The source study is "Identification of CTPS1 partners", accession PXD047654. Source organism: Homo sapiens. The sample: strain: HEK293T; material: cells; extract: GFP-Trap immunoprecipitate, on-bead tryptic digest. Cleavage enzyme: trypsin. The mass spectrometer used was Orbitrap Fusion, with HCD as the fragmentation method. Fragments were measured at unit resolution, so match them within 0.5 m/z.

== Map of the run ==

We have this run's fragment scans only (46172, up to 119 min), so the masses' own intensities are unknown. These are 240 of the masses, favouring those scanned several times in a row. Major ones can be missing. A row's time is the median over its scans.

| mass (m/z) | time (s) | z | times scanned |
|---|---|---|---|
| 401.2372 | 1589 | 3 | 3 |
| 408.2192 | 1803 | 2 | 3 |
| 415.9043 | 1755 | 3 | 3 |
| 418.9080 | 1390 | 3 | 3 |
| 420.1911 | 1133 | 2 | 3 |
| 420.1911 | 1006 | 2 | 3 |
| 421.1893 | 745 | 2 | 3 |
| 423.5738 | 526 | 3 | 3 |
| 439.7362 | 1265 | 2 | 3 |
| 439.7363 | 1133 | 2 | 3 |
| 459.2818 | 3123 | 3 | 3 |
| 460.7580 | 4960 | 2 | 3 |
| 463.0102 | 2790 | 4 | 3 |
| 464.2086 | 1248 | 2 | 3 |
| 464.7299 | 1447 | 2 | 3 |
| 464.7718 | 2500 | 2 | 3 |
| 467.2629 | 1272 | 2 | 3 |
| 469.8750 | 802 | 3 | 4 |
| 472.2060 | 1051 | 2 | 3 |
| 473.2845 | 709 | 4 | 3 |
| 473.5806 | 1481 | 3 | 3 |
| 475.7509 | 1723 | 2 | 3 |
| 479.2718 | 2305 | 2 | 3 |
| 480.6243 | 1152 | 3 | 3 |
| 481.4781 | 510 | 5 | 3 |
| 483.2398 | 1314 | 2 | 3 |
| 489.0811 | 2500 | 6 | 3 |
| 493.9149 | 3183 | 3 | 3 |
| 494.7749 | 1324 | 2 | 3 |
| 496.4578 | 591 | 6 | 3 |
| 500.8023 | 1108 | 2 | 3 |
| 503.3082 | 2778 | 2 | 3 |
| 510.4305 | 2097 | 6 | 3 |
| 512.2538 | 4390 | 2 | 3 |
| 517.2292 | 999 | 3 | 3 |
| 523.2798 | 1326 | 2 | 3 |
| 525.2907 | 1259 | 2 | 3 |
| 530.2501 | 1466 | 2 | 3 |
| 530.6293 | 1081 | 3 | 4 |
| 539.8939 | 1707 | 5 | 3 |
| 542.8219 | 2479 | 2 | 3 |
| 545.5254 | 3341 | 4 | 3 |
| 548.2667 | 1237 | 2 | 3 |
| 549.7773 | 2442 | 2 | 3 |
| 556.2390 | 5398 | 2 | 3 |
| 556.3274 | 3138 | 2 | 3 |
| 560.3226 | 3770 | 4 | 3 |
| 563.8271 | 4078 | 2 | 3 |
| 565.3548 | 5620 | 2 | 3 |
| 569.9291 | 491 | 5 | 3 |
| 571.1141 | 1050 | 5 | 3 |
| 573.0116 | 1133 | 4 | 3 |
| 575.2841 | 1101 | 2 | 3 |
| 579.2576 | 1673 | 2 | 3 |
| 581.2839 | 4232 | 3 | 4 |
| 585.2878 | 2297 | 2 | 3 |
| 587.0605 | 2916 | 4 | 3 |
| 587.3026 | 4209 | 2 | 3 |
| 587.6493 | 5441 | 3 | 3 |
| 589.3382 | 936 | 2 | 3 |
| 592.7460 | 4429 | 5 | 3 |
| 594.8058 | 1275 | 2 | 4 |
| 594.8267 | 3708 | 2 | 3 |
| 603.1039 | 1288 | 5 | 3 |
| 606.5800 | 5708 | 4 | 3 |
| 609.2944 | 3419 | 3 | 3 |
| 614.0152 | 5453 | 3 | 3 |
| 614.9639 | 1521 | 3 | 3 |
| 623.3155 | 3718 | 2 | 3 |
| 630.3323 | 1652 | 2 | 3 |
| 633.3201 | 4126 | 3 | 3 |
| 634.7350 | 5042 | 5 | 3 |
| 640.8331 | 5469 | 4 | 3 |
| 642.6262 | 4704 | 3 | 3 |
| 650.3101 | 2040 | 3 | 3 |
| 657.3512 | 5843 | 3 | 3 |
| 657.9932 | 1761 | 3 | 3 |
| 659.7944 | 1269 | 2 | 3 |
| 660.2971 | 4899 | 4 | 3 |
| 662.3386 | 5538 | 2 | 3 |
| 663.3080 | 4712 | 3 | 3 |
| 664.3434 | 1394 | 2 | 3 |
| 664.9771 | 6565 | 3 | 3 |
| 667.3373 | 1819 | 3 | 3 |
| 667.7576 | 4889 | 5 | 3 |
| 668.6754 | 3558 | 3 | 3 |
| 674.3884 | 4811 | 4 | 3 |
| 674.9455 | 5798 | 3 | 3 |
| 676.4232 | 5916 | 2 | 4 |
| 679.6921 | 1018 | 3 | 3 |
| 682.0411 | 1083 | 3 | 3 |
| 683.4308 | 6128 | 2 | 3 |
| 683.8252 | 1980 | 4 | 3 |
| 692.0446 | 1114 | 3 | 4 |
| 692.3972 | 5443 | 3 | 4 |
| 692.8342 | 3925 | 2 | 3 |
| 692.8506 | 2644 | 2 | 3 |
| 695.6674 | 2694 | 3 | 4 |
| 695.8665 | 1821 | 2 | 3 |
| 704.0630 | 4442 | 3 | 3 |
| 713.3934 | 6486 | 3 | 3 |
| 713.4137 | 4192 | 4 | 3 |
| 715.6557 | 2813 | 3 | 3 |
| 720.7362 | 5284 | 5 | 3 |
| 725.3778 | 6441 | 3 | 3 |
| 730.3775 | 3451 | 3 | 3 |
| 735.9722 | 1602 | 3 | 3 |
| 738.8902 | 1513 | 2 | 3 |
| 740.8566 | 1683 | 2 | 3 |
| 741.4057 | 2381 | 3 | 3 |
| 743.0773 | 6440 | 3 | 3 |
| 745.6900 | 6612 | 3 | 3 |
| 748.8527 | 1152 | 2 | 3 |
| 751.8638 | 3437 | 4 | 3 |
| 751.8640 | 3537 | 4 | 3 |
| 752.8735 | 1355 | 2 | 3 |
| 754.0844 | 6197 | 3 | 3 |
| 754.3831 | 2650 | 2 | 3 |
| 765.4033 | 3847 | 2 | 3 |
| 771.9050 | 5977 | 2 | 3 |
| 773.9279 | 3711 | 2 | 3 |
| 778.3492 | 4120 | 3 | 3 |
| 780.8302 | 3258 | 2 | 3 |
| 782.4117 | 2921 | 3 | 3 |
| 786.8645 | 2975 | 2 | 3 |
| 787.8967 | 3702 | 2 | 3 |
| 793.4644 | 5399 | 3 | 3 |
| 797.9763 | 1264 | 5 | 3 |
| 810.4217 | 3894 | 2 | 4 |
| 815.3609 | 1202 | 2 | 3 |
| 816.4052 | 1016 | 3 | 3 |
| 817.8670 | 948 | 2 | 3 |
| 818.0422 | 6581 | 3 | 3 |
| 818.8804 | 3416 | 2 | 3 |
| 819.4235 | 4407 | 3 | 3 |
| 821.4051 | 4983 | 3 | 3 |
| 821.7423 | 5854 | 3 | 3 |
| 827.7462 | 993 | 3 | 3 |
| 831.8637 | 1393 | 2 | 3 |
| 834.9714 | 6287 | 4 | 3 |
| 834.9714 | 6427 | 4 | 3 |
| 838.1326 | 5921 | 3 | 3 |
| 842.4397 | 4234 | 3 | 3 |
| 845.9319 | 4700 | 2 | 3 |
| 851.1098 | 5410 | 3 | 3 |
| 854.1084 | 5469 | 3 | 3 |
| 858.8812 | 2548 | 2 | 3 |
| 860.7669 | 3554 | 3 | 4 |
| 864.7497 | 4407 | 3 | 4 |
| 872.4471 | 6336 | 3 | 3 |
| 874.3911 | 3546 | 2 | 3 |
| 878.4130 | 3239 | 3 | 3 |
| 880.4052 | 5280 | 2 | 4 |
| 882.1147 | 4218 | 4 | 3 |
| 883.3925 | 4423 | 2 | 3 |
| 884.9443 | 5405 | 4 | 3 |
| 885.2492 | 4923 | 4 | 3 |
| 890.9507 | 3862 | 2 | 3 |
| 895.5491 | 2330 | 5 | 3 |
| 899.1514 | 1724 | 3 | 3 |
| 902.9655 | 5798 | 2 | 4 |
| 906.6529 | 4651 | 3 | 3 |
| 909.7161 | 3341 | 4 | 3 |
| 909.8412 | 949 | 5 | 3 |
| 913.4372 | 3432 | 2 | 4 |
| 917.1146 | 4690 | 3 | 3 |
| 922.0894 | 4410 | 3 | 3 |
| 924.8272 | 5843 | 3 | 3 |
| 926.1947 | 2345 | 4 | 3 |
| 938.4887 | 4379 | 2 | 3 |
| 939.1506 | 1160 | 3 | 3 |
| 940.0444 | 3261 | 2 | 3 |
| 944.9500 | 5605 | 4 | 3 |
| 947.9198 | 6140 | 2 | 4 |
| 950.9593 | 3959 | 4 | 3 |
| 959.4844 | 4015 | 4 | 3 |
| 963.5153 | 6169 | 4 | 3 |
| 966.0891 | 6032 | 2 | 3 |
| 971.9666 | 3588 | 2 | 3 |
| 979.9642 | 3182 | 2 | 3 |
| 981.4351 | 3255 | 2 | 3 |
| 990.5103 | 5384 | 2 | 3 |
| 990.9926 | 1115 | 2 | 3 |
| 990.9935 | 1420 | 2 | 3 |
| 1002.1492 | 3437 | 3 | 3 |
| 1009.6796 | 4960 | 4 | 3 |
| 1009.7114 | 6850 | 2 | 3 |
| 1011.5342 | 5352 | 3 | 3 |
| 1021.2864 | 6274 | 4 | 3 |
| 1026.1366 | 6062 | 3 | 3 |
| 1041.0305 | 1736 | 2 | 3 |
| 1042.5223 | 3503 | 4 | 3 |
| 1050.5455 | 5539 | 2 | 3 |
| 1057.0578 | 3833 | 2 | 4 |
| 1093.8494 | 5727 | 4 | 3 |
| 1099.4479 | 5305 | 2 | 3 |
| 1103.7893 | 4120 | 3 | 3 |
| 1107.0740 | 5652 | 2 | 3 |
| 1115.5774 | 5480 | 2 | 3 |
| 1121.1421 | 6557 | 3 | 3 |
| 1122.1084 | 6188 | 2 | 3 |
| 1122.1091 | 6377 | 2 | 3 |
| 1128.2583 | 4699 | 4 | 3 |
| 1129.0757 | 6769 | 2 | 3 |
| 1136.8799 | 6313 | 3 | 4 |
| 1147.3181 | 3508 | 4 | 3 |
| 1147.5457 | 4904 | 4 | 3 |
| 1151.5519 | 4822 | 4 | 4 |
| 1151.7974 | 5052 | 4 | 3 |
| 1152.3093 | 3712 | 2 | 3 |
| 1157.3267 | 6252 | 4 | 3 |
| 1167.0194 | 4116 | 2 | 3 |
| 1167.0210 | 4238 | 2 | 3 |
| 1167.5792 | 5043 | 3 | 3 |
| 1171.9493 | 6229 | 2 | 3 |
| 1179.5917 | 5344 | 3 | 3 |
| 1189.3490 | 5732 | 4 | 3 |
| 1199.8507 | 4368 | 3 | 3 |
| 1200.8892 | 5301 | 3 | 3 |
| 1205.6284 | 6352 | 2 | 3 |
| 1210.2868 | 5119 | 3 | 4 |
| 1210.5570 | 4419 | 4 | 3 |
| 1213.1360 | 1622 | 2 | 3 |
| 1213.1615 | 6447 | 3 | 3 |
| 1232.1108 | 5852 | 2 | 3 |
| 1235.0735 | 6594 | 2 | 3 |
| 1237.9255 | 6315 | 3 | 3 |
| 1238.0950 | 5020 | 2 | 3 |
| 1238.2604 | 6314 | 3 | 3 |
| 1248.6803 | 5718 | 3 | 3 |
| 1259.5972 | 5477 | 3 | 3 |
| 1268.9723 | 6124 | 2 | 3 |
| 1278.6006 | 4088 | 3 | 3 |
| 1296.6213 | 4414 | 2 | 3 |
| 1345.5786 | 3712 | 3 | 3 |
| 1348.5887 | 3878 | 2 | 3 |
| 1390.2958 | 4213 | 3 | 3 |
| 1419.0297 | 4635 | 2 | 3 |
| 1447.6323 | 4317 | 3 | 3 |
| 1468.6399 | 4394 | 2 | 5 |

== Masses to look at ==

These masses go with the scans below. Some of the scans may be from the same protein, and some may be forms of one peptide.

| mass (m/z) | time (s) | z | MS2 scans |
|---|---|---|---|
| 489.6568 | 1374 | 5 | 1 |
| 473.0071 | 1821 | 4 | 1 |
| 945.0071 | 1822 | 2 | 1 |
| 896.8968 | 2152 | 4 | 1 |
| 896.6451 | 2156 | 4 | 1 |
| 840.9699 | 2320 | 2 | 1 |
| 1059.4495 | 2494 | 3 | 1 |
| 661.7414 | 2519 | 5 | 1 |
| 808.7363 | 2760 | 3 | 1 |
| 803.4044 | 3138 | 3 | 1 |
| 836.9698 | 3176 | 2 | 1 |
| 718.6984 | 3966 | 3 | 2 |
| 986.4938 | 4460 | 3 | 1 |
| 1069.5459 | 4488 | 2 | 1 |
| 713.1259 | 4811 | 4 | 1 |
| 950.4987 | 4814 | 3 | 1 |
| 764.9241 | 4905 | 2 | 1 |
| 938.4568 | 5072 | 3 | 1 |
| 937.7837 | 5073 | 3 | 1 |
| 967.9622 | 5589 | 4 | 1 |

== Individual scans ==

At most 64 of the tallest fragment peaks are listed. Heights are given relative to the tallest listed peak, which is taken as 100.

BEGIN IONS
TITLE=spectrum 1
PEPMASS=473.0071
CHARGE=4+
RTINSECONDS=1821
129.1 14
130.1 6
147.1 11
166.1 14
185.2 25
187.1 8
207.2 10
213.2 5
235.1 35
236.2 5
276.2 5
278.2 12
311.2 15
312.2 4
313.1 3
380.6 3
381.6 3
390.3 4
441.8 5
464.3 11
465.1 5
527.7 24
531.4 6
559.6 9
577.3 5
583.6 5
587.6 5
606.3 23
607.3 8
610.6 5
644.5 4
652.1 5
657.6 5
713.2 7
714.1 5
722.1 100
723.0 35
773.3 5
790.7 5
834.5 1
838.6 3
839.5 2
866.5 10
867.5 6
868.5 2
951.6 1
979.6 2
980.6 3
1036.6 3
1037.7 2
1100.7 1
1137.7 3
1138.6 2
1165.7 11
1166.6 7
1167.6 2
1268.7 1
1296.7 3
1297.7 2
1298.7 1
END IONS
Matches:
  VLPHPNRIQAGEIGEMK (prob. 99%)
Protein: Y-box-binding protein 3 (YBX3, P16989)
Interpreted peaks: 129.1: y1-H2O, 147.1: y1, 185.2: a2, 213.2: b2, 278.2: y2, 390.3: y3-NH3, 464.3: y4, 559.6: y15 3+, 577.3: y5, 722.1: y13 2+, 790.7: y14 2+, 834.5: y8, 1165.7: b11-H2O

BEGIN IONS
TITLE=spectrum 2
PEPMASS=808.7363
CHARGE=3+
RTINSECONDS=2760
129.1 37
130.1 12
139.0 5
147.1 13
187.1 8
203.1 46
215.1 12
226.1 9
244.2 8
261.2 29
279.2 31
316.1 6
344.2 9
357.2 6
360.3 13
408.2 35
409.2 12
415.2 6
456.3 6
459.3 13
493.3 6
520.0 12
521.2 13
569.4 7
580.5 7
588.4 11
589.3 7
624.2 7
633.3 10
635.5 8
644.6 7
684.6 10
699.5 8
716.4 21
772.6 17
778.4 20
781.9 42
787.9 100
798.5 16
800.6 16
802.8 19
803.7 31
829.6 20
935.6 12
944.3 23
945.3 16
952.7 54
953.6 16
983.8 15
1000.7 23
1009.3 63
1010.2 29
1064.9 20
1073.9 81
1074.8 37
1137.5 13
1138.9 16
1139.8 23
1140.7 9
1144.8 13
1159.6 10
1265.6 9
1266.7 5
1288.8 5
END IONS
Matches:
  M[Oxidation]MEIMTREVQTNDLKEVVNK (prob. 50%)
  MM[Oxidation]EIMTREVQTNDLKEVVNK (prob. 50%)
These differ only in where the modification sits.
Protein: Small ribosomal subunit protein eS1 (RPS3A, P61247)
Interpreted peaks (top candidate): 129.1: y1-H2O, 147.1: y1, 244.2: y2-NH3, 261.2: y2, 279.2: b2, 360.3: y3, 408.2: b3, 409.2: b3 isotope, 415.2: y7 2+, 459.3: y4, 493.3: a4, 520.0: b8 2+, 521.2: b4, 569.4: b9 2+, 580.5: y10 2+, 588.4: y5, 633.3: b10 2+, 644.6: y11 2+, 699.5: y6-NH3, 798.5: b13 2+, 802.8: prec-H2O 3+, 829.6: y7, 952.7: y16 2+, 983.8: b16 2+, 1009.3: y17 2+, 1073.9: y18 2+, 1137.5: b9, 1139.8: b19 2+, 1159.6: y10, 1265.6: b10, 1266.7: b10 isotope

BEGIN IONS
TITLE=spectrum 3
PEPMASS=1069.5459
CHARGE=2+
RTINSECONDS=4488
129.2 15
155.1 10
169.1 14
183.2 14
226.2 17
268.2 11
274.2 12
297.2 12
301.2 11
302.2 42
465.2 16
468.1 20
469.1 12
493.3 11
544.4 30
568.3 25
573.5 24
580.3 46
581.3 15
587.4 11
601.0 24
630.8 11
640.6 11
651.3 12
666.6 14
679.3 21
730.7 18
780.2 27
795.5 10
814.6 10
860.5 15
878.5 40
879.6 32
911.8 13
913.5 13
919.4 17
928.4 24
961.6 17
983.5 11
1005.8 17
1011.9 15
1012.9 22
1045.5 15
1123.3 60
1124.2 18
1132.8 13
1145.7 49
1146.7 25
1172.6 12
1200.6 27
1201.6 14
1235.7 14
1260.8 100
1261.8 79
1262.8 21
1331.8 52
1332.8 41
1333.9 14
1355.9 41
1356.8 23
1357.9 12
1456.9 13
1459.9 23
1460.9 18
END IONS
Matches:
  DWYDVKAPAMFNIRNIGK (prob. 99%)
Protein: Small ribosomal subunit protein eS1 (RPS3A, P61247)
Interpreted peaks: 129.2: y1-H2O, 274.2: a2, 302.2: b2, 465.2: b3, 580.3: b4, 581.3: b4 isotope, 587.4: y5, 651.3: a5, 666.6: y12 2+, 679.3: b5, 730.7: y13 2+, 780.2: y14 2+, 814.6: y7, 860.5: b7-H2O, 878.5: b7, 961.6: y8, 1260.8: y11, 1261.8: y11 isotope, 1331.8: y12, 1332.8: y12 isotope, 1459.9: y13, 1460.9: y13 isotope

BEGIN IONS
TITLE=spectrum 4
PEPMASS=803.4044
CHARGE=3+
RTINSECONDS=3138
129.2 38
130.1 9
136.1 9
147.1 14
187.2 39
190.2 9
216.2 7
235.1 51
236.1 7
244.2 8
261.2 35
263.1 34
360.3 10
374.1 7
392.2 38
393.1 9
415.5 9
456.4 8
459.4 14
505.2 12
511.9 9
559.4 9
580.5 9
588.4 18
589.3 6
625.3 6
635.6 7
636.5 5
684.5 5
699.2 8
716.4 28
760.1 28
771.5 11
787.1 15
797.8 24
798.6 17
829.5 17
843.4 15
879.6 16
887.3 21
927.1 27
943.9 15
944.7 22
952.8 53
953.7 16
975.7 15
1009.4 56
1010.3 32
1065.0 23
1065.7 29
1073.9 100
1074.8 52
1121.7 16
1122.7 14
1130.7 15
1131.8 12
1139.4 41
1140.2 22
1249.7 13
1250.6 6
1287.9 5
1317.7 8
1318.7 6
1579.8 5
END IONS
Matches:
  MMEIMTREVQTNDLKEVVNK (prob. 99%)
Protein: Small ribosomal subunit protein eS1 (RPS3A, P61247)
Interpreted peaks: 129.2: y1-H2O, 147.1: y1, 235.1: a2, 244.2: y2-NH3, 261.2: y2, 263.1: b2, 360.3: y3, 374.1: b3-H2O, 392.2: b3, 393.1: b3 isotope, 415.5: y7 2+, 459.4: y4, 505.2: b4, 511.9: b8 2+, 580.5: y10 2+, 588.4: y5, 589.3: y5 isotope, 625.3: b10 2+, 716.4: y6, 760.1: y19 3+, 829.5: y7, 887.3: y15 2+, 944.7: y8, 952.8: y16 2+, 975.7: b16 2+, 1009.4: y17 2+, 1065.7: b18-H2O 2+, 1073.9: y18 2+, 1121.7: b9, 1122.7: b9 isotope, 1139.4: y19 2+, 1249.7: b10, 1250.6: b10 isotope, 1287.9: y11, 1579.8: b13

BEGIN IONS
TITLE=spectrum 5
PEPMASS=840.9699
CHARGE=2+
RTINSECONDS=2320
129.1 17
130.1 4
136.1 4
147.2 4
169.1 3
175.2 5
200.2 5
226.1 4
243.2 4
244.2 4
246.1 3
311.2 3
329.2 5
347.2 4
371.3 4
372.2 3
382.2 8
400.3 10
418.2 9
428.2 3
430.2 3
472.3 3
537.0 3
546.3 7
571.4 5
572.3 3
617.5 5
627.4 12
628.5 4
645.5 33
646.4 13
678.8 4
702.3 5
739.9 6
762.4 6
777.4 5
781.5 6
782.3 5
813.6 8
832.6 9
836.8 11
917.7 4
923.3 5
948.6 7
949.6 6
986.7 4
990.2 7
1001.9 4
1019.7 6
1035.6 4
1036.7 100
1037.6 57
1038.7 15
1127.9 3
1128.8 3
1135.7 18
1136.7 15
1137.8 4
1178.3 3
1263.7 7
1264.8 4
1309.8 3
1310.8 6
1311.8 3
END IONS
Matches:
  ASSTAKVPASPLPGLER (prob. 99%)
Protein: Serine/threonine-protein kinase MARK2 (MARK2, Q7KZI7)
Interpreted peaks: 175.2: y1, 246.1: b3, 329.2: b4-H2O, 347.2: b4, 400.3: y3-NH3 or b5-H2O, 418.2: b5, 546.3: b6, 571.4: y5, 617.5: a7, 627.4: b7-H2O, 645.5: b7, 646.4: b7 isotope, 781.5: y7, 813.6: b9, 1019.7: y10-NH3, 1036.7: y10, 1037.6: y10 isotope, 1135.7: y11, 1136.7: y11 isotope, 1263.7: y12, 1264.8: b14

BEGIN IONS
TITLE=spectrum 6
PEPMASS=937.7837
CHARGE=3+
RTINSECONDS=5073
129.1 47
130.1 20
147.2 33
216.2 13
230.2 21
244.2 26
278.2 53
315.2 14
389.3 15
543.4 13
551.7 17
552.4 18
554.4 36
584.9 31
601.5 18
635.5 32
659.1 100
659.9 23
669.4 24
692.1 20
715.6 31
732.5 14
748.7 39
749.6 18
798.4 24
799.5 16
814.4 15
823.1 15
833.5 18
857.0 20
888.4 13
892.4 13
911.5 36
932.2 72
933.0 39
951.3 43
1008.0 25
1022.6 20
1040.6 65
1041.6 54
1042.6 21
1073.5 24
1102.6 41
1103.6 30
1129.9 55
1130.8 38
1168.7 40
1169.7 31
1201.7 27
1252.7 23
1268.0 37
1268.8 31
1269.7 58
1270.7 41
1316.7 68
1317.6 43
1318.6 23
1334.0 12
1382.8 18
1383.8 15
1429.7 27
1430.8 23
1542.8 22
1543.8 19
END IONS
Matches:
  NEANGRETTEVDLLTKELEDFEMK (prob. 99%)
Protein: ATP-binding cassette sub-family F member 2 (ABCF2, Q9UG63)
Interpreted peaks: 129.1: y1-H2O, 147.2: y1, 216.2: a2, 244.2: b2, 278.2: y2, 315.2: b3, 389.3: y3-H2O, 551.7: b10 2+, 554.4: y4, 584.9: y9 2+, 601.5: b11 2+, 635.5: y10 2+, 659.1: b12 2+, 669.4: y5, 692.1: y11 2+, 715.6: b13 2+, 748.7: y12 2+, 798.4: y6, 799.5: y6 isotope, 833.5: y21 3+, 857.0: y22 3+, 911.5: y7, 932.2: prec-H2O 3+, 951.3: b17 2+, 1008.0: b18 2+, 1022.6: y8-H2O, 1040.6: y8, 1041.6: y8 isotope, 1102.6: b10, 1103.6: b10 isotope, 1129.9: b20 2+, 1168.7: y9, 1169.7: y9 isotope, 1201.7: b11, 1252.7: y10-NH3, 1268.0: b22 2+, 1269.7: y10, 1270.7: y10 isotope, 1316.7: b12, 1317.6: b12 isotope, 1382.8: y11, 1383.8: y11 isotope, 1429.7: b13, 1430.8: b13 isotope, 1542.8: b14, 1543.8: b14 isotope

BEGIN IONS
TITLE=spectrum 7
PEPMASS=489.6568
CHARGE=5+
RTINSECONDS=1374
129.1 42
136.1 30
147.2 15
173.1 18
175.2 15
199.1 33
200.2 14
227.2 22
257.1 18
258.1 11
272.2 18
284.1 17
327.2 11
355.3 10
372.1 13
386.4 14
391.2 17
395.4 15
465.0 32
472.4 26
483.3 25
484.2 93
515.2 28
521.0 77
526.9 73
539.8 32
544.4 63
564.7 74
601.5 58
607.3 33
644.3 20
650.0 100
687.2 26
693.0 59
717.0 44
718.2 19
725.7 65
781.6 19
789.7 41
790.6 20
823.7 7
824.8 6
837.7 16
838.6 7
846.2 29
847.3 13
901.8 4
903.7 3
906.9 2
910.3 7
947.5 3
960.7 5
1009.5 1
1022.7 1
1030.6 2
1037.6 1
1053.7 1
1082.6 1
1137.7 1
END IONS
Matches:
  DGVPEGAQLQGPVHRNPTYRPR (prob. 99%)
Protein: Y-box-binding protein 3 (YBX3, P16989)
Interpreted peaks: 136.1: imm(Y), 173.1: b2, 175.2: y1, 272.2: y2 or b3, 395.4: y6 2+, 465.0: y11 3+, 484.2: y12 3+, 526.9: b11 2+ or y13 3+, 564.7: y14 3+, 607.3: y15 3+, 650.0: y17 3+, 693.0: y18 3+ or b14 2+, 725.7: y12 2+, 789.7: y13 2+, 846.2: y14 2+, 903.7: y7, 910.3: y15 2+

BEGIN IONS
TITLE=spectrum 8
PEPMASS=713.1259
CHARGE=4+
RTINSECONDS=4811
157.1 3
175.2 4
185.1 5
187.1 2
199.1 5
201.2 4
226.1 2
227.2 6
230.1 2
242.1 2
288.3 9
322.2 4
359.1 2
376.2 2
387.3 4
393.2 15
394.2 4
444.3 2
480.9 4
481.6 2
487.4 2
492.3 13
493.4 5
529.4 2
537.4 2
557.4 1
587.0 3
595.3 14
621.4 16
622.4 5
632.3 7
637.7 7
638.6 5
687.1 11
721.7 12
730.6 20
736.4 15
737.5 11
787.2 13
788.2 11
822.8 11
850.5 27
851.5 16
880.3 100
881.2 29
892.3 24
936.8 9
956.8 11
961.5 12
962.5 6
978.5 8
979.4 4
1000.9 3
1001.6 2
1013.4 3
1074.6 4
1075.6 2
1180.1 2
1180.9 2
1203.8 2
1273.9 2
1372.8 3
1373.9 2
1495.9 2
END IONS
Matches:
  IASDGLKGRVFEVSLADLQNDEVAFR (prob. 99%)
Protein: Small ribosomal subunit protein eS1 (RPS3A, P61247)
Interpreted peaks: 175.2: y1, 185.1: b2, 322.2: y2, 387.3: b4, 393.2: y3, 394.2: y3 isotope, 492.3: y4, 493.4: y4 isotope, 557.4: b6, 621.4: y5, 622.4: y5 isotope, 637.7: b12 2+, 687.1: b13 2+, 721.7: b14-H2O 2+, 730.6: b14 2+ or y13-H2O 2+, 736.4: y6, 787.2: b15 2+, 822.8: b16 2+, 850.5: y7, 851.5: y7 isotope, 880.3: b17 2+, 936.8: b18 2+, 961.5: y8-NH3, 962.5: y8-NH3 isotope, 978.5: y8, 979.4: y8 isotope, 1000.9: b19 2+, 1372.8: b13, 1373.9: b13 isotope

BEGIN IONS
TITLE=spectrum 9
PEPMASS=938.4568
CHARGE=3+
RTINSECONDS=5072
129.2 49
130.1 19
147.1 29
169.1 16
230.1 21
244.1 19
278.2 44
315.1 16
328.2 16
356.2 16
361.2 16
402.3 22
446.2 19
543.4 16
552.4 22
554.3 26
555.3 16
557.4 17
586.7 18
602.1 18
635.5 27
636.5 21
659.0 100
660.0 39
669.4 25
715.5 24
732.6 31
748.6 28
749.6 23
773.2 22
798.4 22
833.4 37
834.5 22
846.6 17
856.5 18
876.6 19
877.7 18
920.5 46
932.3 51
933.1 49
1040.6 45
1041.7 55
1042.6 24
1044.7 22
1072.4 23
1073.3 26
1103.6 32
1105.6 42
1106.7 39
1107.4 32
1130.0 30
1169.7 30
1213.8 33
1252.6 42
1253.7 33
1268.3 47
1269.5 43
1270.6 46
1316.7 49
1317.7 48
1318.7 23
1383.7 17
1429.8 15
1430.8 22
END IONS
Matches:
  NEAN[Deamidated]GRETTEVDLLTKELEDFEMK as its M+1 isotope (prob. 80%)
  NEANGRETTEVDLLTKELEDFEMK as its M+2 isotope (prob. 5%)
Deamidation and a 13C precursor both add about 1 Da.
Protein: ATP-binding cassette sub-family F member 2 (ABCF2, Q9UG63)
Interpreted peaks (top candidate): 129.2: y1-H2O, 147.1: y1, 244.1: b2, 278.2: y2, 315.1: b3, 402.3: a4, 552.4: b10 2+, 554.3: y4, 602.1: b11 2+, 635.5: y10 2+, 669.4: y5, 748.6: y12 2+, 798.4: y6, 833.4: y21 3+, 846.6: y14-H2O 2+, 932.3: prec-H2O 3+, 1040.6: y8, 1103.6: b10, 1130.0: b20 2+, 1252.6: y10-NH3, 1253.7: y10-NH3 isotope, 1268.3: b22 2+, 1430.8: b13

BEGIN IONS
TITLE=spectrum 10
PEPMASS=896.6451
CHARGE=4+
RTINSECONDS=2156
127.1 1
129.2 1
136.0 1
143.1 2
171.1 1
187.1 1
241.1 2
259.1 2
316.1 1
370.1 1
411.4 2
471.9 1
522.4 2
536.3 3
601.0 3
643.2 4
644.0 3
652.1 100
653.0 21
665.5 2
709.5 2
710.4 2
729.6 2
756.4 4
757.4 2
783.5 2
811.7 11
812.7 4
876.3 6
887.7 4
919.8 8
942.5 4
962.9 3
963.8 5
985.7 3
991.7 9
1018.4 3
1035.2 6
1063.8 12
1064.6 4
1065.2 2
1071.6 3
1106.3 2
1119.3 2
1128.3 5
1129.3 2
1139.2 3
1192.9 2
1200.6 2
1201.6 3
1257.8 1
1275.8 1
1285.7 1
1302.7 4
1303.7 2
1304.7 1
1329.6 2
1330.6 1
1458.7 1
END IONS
Matches:
  GPPRNYAGEEEEEGSGSSEGFDPPATDRQFSGAR (prob. 99%)
Protein: Y-box-binding protein 3 (YBX3, P16989)
Interpreted peaks: 536.3: b10 2+, 601.0: b11 2+, 652.1: y12 2+, 756.4: b7, 757.4: b7 isotope, 811.7: y15 2+, 876.3: y16 2+, 919.8: y17 2+, 942.5: b9, 962.9: y18 2+, 991.7: y19 2+, 1035.2: y20 2+, 1063.8: y21 2+, 1071.6: b10, 1128.3: y22 2+, 1192.9: y23 2+, 1200.6: b11, 1302.7: y12, 1303.7: y12 isotope, 1329.6: b12, 1330.6: b12 isotope

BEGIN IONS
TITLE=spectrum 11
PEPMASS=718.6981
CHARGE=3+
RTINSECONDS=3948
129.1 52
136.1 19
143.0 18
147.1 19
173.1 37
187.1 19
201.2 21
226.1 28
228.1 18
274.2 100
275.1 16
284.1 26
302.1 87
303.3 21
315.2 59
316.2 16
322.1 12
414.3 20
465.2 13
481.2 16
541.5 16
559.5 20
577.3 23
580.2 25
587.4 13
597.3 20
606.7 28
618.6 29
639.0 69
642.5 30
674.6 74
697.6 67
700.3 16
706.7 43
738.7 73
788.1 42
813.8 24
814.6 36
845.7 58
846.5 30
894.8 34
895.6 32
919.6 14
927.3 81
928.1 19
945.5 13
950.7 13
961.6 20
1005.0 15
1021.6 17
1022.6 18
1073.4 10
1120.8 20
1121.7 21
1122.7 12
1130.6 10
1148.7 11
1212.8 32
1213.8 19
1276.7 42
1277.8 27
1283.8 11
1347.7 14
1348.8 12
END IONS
Relative to scan 3, the neutral mass is about 16.00 Da heavier. The peaks in common include scan 3's b2, b3, b4, y5, y7 and y8. Moved by the same mass, divided by the ion's charge: that scan's y11 to 1276.7, y12 to 1347.7, y12 2+ to 674.6, y13 2+ to 738.7, y14 2+ to 788.1.
Matches:
  DWYDVKAPAM[Oxidation]FNIRNIGK (prob. 99%)
Protein: Small ribosomal subunit protein eS1 (RPS3A, P61247)
Interpreted peaks: 129.1: y1-H2O, 136.1: imm(Y), 147.1: y1, 187.1: y2-NH3, 274.2: a2, 284.1: b2-H2O, 302.1: b2, 414.3: y4-NH3, 465.2: b3, 481.2: y8 2+, 580.2: b4, 587.4: y5, 597.3: b10 2+, 618.6: y16 3+, 639.0: y11 2+, 674.6: y12 2+, 700.3: y6, 738.7: y13 2+, 788.1: y14 2+, 814.6: y7, 845.7: y15 2+, 919.6: b15 2+, 927.3: y16 2+, 961.6: y8, 1276.7: y11, 1277.8: y11 isotope, 1347.7: y12, 1348.8: y12 isotope

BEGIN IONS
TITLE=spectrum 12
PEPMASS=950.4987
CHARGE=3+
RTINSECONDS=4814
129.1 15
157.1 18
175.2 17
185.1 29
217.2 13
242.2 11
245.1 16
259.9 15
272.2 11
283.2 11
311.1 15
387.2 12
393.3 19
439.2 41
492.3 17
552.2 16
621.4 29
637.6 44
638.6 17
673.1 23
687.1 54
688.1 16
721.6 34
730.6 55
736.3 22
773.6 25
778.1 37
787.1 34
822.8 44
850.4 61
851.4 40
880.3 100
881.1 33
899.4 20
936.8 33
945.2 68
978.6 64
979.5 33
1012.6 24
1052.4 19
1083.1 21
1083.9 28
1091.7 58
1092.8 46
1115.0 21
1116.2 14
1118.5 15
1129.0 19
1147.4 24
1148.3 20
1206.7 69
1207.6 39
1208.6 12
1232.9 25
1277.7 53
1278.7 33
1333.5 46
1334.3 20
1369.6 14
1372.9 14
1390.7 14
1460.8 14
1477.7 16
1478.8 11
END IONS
The same neutral mass as scan 8, at another charge and at about the same time. Recurring here: that scan's b18 2+, y1, y3, y4, y5, y6, y7 and y8.
Matches:
  IASDGLKGRVFEVSLADLQNDEVAFR (prob. 99%)
Protein: Small ribosomal subunit protein eS1 (RPS3A, P61247)
Interpreted peaks: 157.1: y1-H2O or a2, 175.2: y1, 185.1: b2, 272.2: b3, 387.2: b4, 393.3: y3, 492.3: y4, 621.4: y5, 637.6: b12 2+, 687.1: b13 2+, 721.6: b14-H2O 2+, 730.6: b14 2+, 736.3: y6, 778.1: b15-H2O 2+, 787.1: b15 2+ or b22 3+, 822.8: b16 2+, 850.4: y7, 851.4: y7 isotope, 880.3: b17 2+, 936.8: b18 2+, 978.6: y8, 979.5: y8 isotope, 1083.1: y19 2+, 1091.7: y9, 1092.8: y9 isotope, 1115.0: b21 2+, 1147.4: y20 2+, 1206.7: y10, 1207.6: y10 isotope, 1277.7: y11, 1278.7: y11 isotope, 1333.5: y24 2+, 1372.9: b13, 1390.7: y12, 1477.7: y13, 1478.8: y13 isotope

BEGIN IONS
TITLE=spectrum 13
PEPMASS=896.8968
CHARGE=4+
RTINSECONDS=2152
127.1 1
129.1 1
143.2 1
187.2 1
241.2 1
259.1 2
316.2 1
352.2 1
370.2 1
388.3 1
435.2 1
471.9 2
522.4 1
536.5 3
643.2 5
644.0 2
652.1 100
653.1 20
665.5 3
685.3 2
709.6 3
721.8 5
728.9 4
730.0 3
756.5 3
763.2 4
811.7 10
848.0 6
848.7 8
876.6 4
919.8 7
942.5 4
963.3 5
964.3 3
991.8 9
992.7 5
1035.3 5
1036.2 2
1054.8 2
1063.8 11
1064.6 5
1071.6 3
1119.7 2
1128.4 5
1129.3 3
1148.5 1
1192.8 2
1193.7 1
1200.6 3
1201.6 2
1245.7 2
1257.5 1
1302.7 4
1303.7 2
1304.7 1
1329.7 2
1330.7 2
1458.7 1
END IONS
Matches:
  GPPRNYAGEEEEEGSGSSEGFDPPATDRQFSGAR as its M+1 isotope (prob. 85%)
  GPPRNYAGEEEEEGSGSSEGFDPPATDRQ[Deamidated]FSGAR (prob. 10%)
Deamidation and a 13C precursor both add about 1 Da.
Protein: Y-box-binding protein 3 (YBX3, P16989)
Interpreted peaks (top candidate): 522.4: b5, 536.5: b10 2+, 652.1: y12 2+, 756.5: b7, 811.7: y15 2+, 919.8: y17 2+, 942.5: b9, 963.3: y18 2+, 991.8: y19 2+, 1035.3: y20 2+, 1063.8: y21 2+, 1071.6: b10, 1128.4: y22 2+, 1192.8: y23 2+, 1200.6: b11, 1201.6: b11 isotope, 1302.7: y12, 1303.7: y12 isotope, 1329.7: b12, 1330.7: b12 isotope, 1458.7: b13

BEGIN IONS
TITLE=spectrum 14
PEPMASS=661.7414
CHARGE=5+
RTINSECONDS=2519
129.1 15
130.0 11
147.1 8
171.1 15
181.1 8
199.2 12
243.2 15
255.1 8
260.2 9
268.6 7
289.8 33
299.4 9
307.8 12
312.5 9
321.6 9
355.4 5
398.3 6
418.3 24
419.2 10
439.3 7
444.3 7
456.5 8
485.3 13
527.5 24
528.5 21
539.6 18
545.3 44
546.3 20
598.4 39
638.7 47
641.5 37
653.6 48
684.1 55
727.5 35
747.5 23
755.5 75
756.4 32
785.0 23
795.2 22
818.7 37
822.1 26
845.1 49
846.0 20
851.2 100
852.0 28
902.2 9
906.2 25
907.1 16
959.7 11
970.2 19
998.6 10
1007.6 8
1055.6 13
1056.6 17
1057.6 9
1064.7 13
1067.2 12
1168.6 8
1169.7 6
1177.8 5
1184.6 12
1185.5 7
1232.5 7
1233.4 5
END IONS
Matches:
  [Acetyl]-SSARTPLPTLNERDTEQPTLGHLDSKPSSK (prob. 99%)
Protein: Serine/threonine-protein kinase MARK2 (MARK2, Q7KZI7)
Interpreted peaks: 129.1: y1-H2O, 147.1: y1, 199.2: b2-H2O, 260.2: a3, 418.3: y4, 444.3: b4, 545.3: b5, 684.1: y13 2+, 727.5: a7, 755.5: b7, 756.4: b7 isotope, 785.0: y21 3+, 818.7: y22 3+, 851.2: y23 3+, 906.2: b16 2+, 970.2: b17 2+, 998.6: y9, 1055.6: y10, 1168.6: y11, 1169.7: y11 isotope

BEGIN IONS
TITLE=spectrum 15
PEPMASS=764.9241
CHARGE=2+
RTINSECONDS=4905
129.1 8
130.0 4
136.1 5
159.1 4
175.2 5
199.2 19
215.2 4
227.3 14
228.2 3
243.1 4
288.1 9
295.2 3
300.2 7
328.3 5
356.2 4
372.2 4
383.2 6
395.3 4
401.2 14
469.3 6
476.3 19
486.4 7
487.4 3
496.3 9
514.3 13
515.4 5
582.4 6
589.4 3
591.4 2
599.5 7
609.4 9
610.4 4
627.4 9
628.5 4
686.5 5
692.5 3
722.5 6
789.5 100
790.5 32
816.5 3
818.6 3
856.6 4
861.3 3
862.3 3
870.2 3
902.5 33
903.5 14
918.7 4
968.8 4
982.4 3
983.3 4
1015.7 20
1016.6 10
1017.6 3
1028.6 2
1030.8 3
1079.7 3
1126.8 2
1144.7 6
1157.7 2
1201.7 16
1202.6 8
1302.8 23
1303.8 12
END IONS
Matches:
  LLTGELLPTDGMIR (prob. 99%)
Protein: ATP-binding cassette sub-family F member 2 (ABCF2, Q9UG63)
Interpreted peaks: 175.2: y1, 199.2: a2, 227.3: b2, 288.1: y2, 328.3: b3, 395.3: y7 2+, 401.2: y3-H2O, 476.3: y4, 486.4: a5, 496.3: b5-H2O, 514.3: b5, 515.4: b5 isotope, 591.4: y5, 599.5: a6, 609.4: b6-H2O, 627.4: b6, 628.5: b6 isotope, 692.5: y6, 722.5: b7-H2O, 789.5: y7, 790.5: y7 isotope, 902.5: y8, 903.5: y8 isotope, 1015.7: y9, 1016.6: y9 isotope, 1144.7: y10, 1201.7: y11, 1202.6: y11 isotope, 1302.8: y12, 1303.8: y12 isotope

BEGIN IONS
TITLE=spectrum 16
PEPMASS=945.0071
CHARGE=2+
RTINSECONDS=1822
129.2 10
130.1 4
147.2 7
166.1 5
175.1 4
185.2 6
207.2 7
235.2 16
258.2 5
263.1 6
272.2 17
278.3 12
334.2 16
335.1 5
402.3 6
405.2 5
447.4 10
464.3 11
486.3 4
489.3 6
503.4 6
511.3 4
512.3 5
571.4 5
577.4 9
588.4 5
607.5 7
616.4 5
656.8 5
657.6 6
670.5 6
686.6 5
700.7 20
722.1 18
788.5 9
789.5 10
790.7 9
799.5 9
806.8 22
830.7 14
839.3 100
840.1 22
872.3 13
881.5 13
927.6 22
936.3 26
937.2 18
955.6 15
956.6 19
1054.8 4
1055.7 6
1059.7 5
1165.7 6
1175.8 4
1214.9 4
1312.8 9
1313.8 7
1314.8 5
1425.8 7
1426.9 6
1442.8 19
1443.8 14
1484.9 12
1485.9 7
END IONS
The same neutral mass as scan 1, in a different charge state and at about the same time. The peaks in common include scan 1's y1, y2, y4, y5 and y13 2+.
Matches:
  VLPHPNRIQAGEIGEMK (prob. 99%)
Protein: Y-box-binding protein 3 (YBX3, P16989)
Interpreted peaks: 129.2: y1-H2O, 147.2: y1, 185.2: a2, 278.3: y2, 447.4: b4, 464.3: y4, 577.4: y5, 607.5: y11-H2O 2+, 616.4: y11 2+, 722.1: y13 2+, 839.3: y15 2+, 872.3: b16 2+, 927.6: b8, 936.3: prec-H2O 2+, 1055.7: b9, 1165.7: b11-H2O, 1312.8: b12, 1313.8: b12 isotope, 1425.8: b13, 1426.9: b13 isotope, 1442.8: y13, 1443.8: y13 isotope

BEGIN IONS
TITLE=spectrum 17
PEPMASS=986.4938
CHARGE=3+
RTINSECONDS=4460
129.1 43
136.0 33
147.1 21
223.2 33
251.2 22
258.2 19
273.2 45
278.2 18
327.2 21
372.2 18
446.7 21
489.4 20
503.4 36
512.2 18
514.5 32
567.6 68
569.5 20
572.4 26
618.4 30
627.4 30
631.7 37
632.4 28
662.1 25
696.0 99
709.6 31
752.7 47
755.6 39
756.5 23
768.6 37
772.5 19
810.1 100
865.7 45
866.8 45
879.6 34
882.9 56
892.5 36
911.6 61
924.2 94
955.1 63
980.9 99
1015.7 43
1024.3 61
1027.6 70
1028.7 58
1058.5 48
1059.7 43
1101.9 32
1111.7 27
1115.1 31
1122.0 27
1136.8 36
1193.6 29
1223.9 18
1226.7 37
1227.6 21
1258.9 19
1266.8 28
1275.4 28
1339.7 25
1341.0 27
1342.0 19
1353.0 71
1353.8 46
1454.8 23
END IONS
Matches:
  IGRYHQHLQEQLDLDLSPLEYMMK (prob. 99%)
Protein: ATP-binding cassette sub-family F member 2 (ABCF2, Q9UG63)
Interpreted peaks: 136.0: imm(Y), 147.1: y1, 278.2: y2, 327.2: b3, 446.7: b7 2+, 503.4: b8 2+, 567.6: b9 2+, 572.4: y4, 627.4: b5, 696.0: b11 2+, 752.7: b12 2+, 755.6: b6, 756.5: b6 isotope, 810.1: b13 2+, 866.8: b14 2+, 892.5: b7, 911.6: y7, 924.2: b15 2+, 1024.3: b17 2+, 1101.9: y18 2+, 1111.7: y9, 1193.6: b20 2+, 1226.7: y10, 1227.6: y10 isotope, 1275.4: b21 2+, 1339.7: y11, 1341.0: b22 2+, 1454.8: y12

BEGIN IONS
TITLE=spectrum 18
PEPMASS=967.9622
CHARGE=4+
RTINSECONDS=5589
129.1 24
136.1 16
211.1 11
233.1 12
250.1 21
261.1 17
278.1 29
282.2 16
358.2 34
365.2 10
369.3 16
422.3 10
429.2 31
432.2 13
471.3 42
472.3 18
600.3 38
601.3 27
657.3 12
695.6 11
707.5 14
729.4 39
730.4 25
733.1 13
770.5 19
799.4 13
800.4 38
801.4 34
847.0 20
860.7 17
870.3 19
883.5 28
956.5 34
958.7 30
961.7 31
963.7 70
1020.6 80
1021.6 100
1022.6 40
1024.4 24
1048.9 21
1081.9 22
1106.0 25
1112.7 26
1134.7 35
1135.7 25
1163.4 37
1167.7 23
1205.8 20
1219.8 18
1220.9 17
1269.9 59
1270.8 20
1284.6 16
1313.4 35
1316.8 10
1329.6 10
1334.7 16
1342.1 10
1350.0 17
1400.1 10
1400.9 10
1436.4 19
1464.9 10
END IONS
Matches:
  SGHSSVEDAQATMELYKLVEVEWEEHLARNPPTD as its M+1 isotope (prob. 98%)
Protein: Interferon-stimulated 20 kDa exonuclease-like 2 (ISG20L2, Q9H9L3)
Interpreted peaks: 136.1: imm(Y), 278.1: b6 2+, 282.2: b3, 369.3: b4, 429.2: y4, 733.1: y12 2+, 770.5: y7, 799.4: b8, 847.0: y14 2+, 870.3: b9, 883.5: y8, 1020.6: y9, 1081.9: y18 2+, 1163.4: y19 2+, 1219.8: y20 2+, 1284.6: b13-NH3 or y21 2+, 1350.0: y22 2+, 1400.1: y23 2+, 1464.9: y12

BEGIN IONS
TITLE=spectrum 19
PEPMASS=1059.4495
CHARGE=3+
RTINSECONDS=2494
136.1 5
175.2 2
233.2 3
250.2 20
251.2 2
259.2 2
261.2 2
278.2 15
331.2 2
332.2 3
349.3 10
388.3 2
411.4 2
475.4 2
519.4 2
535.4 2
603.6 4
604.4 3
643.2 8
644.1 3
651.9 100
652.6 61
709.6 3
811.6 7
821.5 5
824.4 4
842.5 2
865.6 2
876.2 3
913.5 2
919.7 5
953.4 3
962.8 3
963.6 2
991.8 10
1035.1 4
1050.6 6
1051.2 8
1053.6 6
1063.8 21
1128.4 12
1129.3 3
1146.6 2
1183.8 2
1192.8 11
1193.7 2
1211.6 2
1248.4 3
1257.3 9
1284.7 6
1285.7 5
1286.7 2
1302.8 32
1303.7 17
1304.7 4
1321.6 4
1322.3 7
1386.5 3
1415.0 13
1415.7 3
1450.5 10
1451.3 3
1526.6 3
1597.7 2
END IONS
Compared with scan 10, this peptide measures about 407.22 Da lighter. Recurring here: that scan's y12, y12 2+, y15 2+, y16 2+, y19 2+, y21 2+, y22 2+ and y23 2+. Moved by the same mass: scan 10's b7 to 349.3 (b3 here).
Matches:
  NYAGEEEEEGSGSSEGFDPPATDRQFSGAR (prob. 99%)
Protein: Y-box-binding protein 3 (YBX3, P16989)
Interpreted peaks: 136.1: imm(Y), 175.2: y1, 250.2: a2, 261.2: b2-NH3, 278.2: b2, 331.2: b3-H2O, 332.2: b3-NH3, 349.3: b3, 388.3: b4-H2O, 603.6: y11 2+, 651.9: y12 2+, 811.6: y15 2+, 821.5: y7, 876.2: y16 2+, 991.8: y19 2+, 1063.8: y21 2+, 1128.4: y22 2+, 1192.8: y23 2+, 1257.3: y24 2+, 1284.7: y12-H2O, 1302.8: y12, 1303.7: y12 isotope, 1415.0: y27 2+, 1450.5: y28 2+

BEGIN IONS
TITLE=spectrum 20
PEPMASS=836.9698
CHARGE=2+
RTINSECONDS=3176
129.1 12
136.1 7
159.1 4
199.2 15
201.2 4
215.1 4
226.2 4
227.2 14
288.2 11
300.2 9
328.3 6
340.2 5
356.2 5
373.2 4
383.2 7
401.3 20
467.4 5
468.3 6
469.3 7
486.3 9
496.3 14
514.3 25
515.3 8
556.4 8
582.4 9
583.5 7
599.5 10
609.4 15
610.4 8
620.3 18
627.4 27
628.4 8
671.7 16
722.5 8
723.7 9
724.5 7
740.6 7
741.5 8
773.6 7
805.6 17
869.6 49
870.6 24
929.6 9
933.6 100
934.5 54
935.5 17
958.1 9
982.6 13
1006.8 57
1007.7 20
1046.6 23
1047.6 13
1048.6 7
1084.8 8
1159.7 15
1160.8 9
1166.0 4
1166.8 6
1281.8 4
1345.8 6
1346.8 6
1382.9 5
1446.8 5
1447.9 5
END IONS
Compared with scan 15, this peptide measures about 144.09 Da heavier. The peaks in common include that scan's b2, b3, b5 and b6. Shifted by that mass, divided by the ion's charge: scan 15's y4 to 620.3 (y5 here), y7 to 933.6 (y8 here), y7 2+ to 467.4 (y8 2+ here), y8 to 1046.6 (y9 here), y9 to 1159.7 (y10 here).
Matches:
  LLTGELLPTDGM[Oxidation]IRK (prob. 90%)
Protein: ATP-binding cassette sub-family F member 2 (ABCF2, Q9UG63)
Interpreted peaks: 129.1: y1-H2O, 199.2: a2, 227.2: b2, 300.2: a3, 328.3: b3, 467.4: y8 2+, 486.3: a5, 496.3: b5-H2O, 514.3: b5, 515.3: b5 isotope, 599.5: a6, 609.4: b6-H2O, 620.3: y5, 627.4: b6, 628.4: b6 isotope, 722.5: b7-H2O, 740.6: b7, 933.6: y8, 934.5: y8 isotope, 1046.6: y9, 1047.6: y9 isotope, 1159.7: y10, 1160.8: y10 isotope, 1345.8: y12, 1346.8: y12 isotope, 1446.8: y13, 1447.9: y13 isotope

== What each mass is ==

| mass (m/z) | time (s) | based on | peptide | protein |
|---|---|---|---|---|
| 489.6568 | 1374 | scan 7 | DGVPEGAQLQGPVHRNPTYRPR | YBX3 |
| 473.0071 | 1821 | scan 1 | VLPHPNRIQAGEIGEMK | YBX3 |
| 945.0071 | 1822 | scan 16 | VLPHPNRIQAGEIGEMK | YBX3 |
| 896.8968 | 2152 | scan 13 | GPPRNYAGEEEEEGSGSSEGFDPPATDRQFSGAR as its M+1 isotope | YBX3 |
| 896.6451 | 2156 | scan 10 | GPPRNYAGEEEEEGSGSSEGFDPPATDRQFSGAR | YBX3 |
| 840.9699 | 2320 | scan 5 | ASSTAKVPASPLPGLER | MARK2 |
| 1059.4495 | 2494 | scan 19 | NYAGEEEEEGSGSSEGFDPPATDRQFSGAR | YBX3 |
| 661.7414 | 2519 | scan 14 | [Acetyl]-SSARTPLPTLNERDTEQPTLGHLDSKPSSK | MARK2 |
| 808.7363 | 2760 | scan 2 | M[Oxidation]MEIMTREVQTNDLKEVVNK (site uncertain) | RPS3A |
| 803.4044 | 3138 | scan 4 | MMEIMTREVQTNDLKEVVNK | RPS3A |
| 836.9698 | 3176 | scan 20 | LLTGELLPTDGM[Oxidation]IRK | ABCF2 |
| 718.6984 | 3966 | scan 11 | DWYDVKAPAM[Oxidation]FNIRNIGK | RPS3A |
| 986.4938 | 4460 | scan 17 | IGRYHQHLQEQLDLDLSPLEYMMK | ABCF2 |
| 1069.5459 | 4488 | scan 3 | DWYDVKAPAMFNIRNIGK | RPS3A |
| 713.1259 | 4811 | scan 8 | IASDGLKGRVFEVSLADLQNDEVAFR | RPS3A |
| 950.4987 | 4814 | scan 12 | IASDGLKGRVFEVSLADLQNDEVAFR | RPS3A |
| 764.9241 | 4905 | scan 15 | LLTGELLPTDGMIR | ABCF2 |
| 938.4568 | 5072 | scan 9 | NEAN[Deamidated]GRETTEVDLLTKELEDFEMK as its M+1 isotope (uncertain) | ABCF2 |
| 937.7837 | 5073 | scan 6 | NEANGRETTEVDLLTKELEDFEMK | ABCF2 |
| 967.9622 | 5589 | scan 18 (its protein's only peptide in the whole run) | SGHSSVEDAQATMELYKLVEVEWEEHLARNPPTD as its M+1 isotope | ISG20L2 (rests on one peptide) |

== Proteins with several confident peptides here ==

- Scans 1, 7, 10, 13, 16 and 19: 4 peptides of Y-box-binding protein 3 (YBX3, P16989). These scans cover residues 187-220 and 252-290 of its 372 residues.
- Scans 2, 3, 4, 8, 11 and 12: 3 peptides of Small ribosomal subunit protein eS1 (RPS3A, P61247). These scans cover residues 29-46, 57-82 and 168-187 of its 264 residues.
- Scans 5 and 14: 2 peptides of Serine/threonine-protein kinase MARK2 (MARK2, Q7KZI7). These scans cover residues 2-31 and 447-463 of its 788 residues.
- Scans 6, 9, 15, 17 and 20: 4 peptides of ATP-binding cassette sub-family F member 2 (ABCF2, Q9UG63). These scans cover residues 43-66, 442-456 and 462-485 of its 623 residues.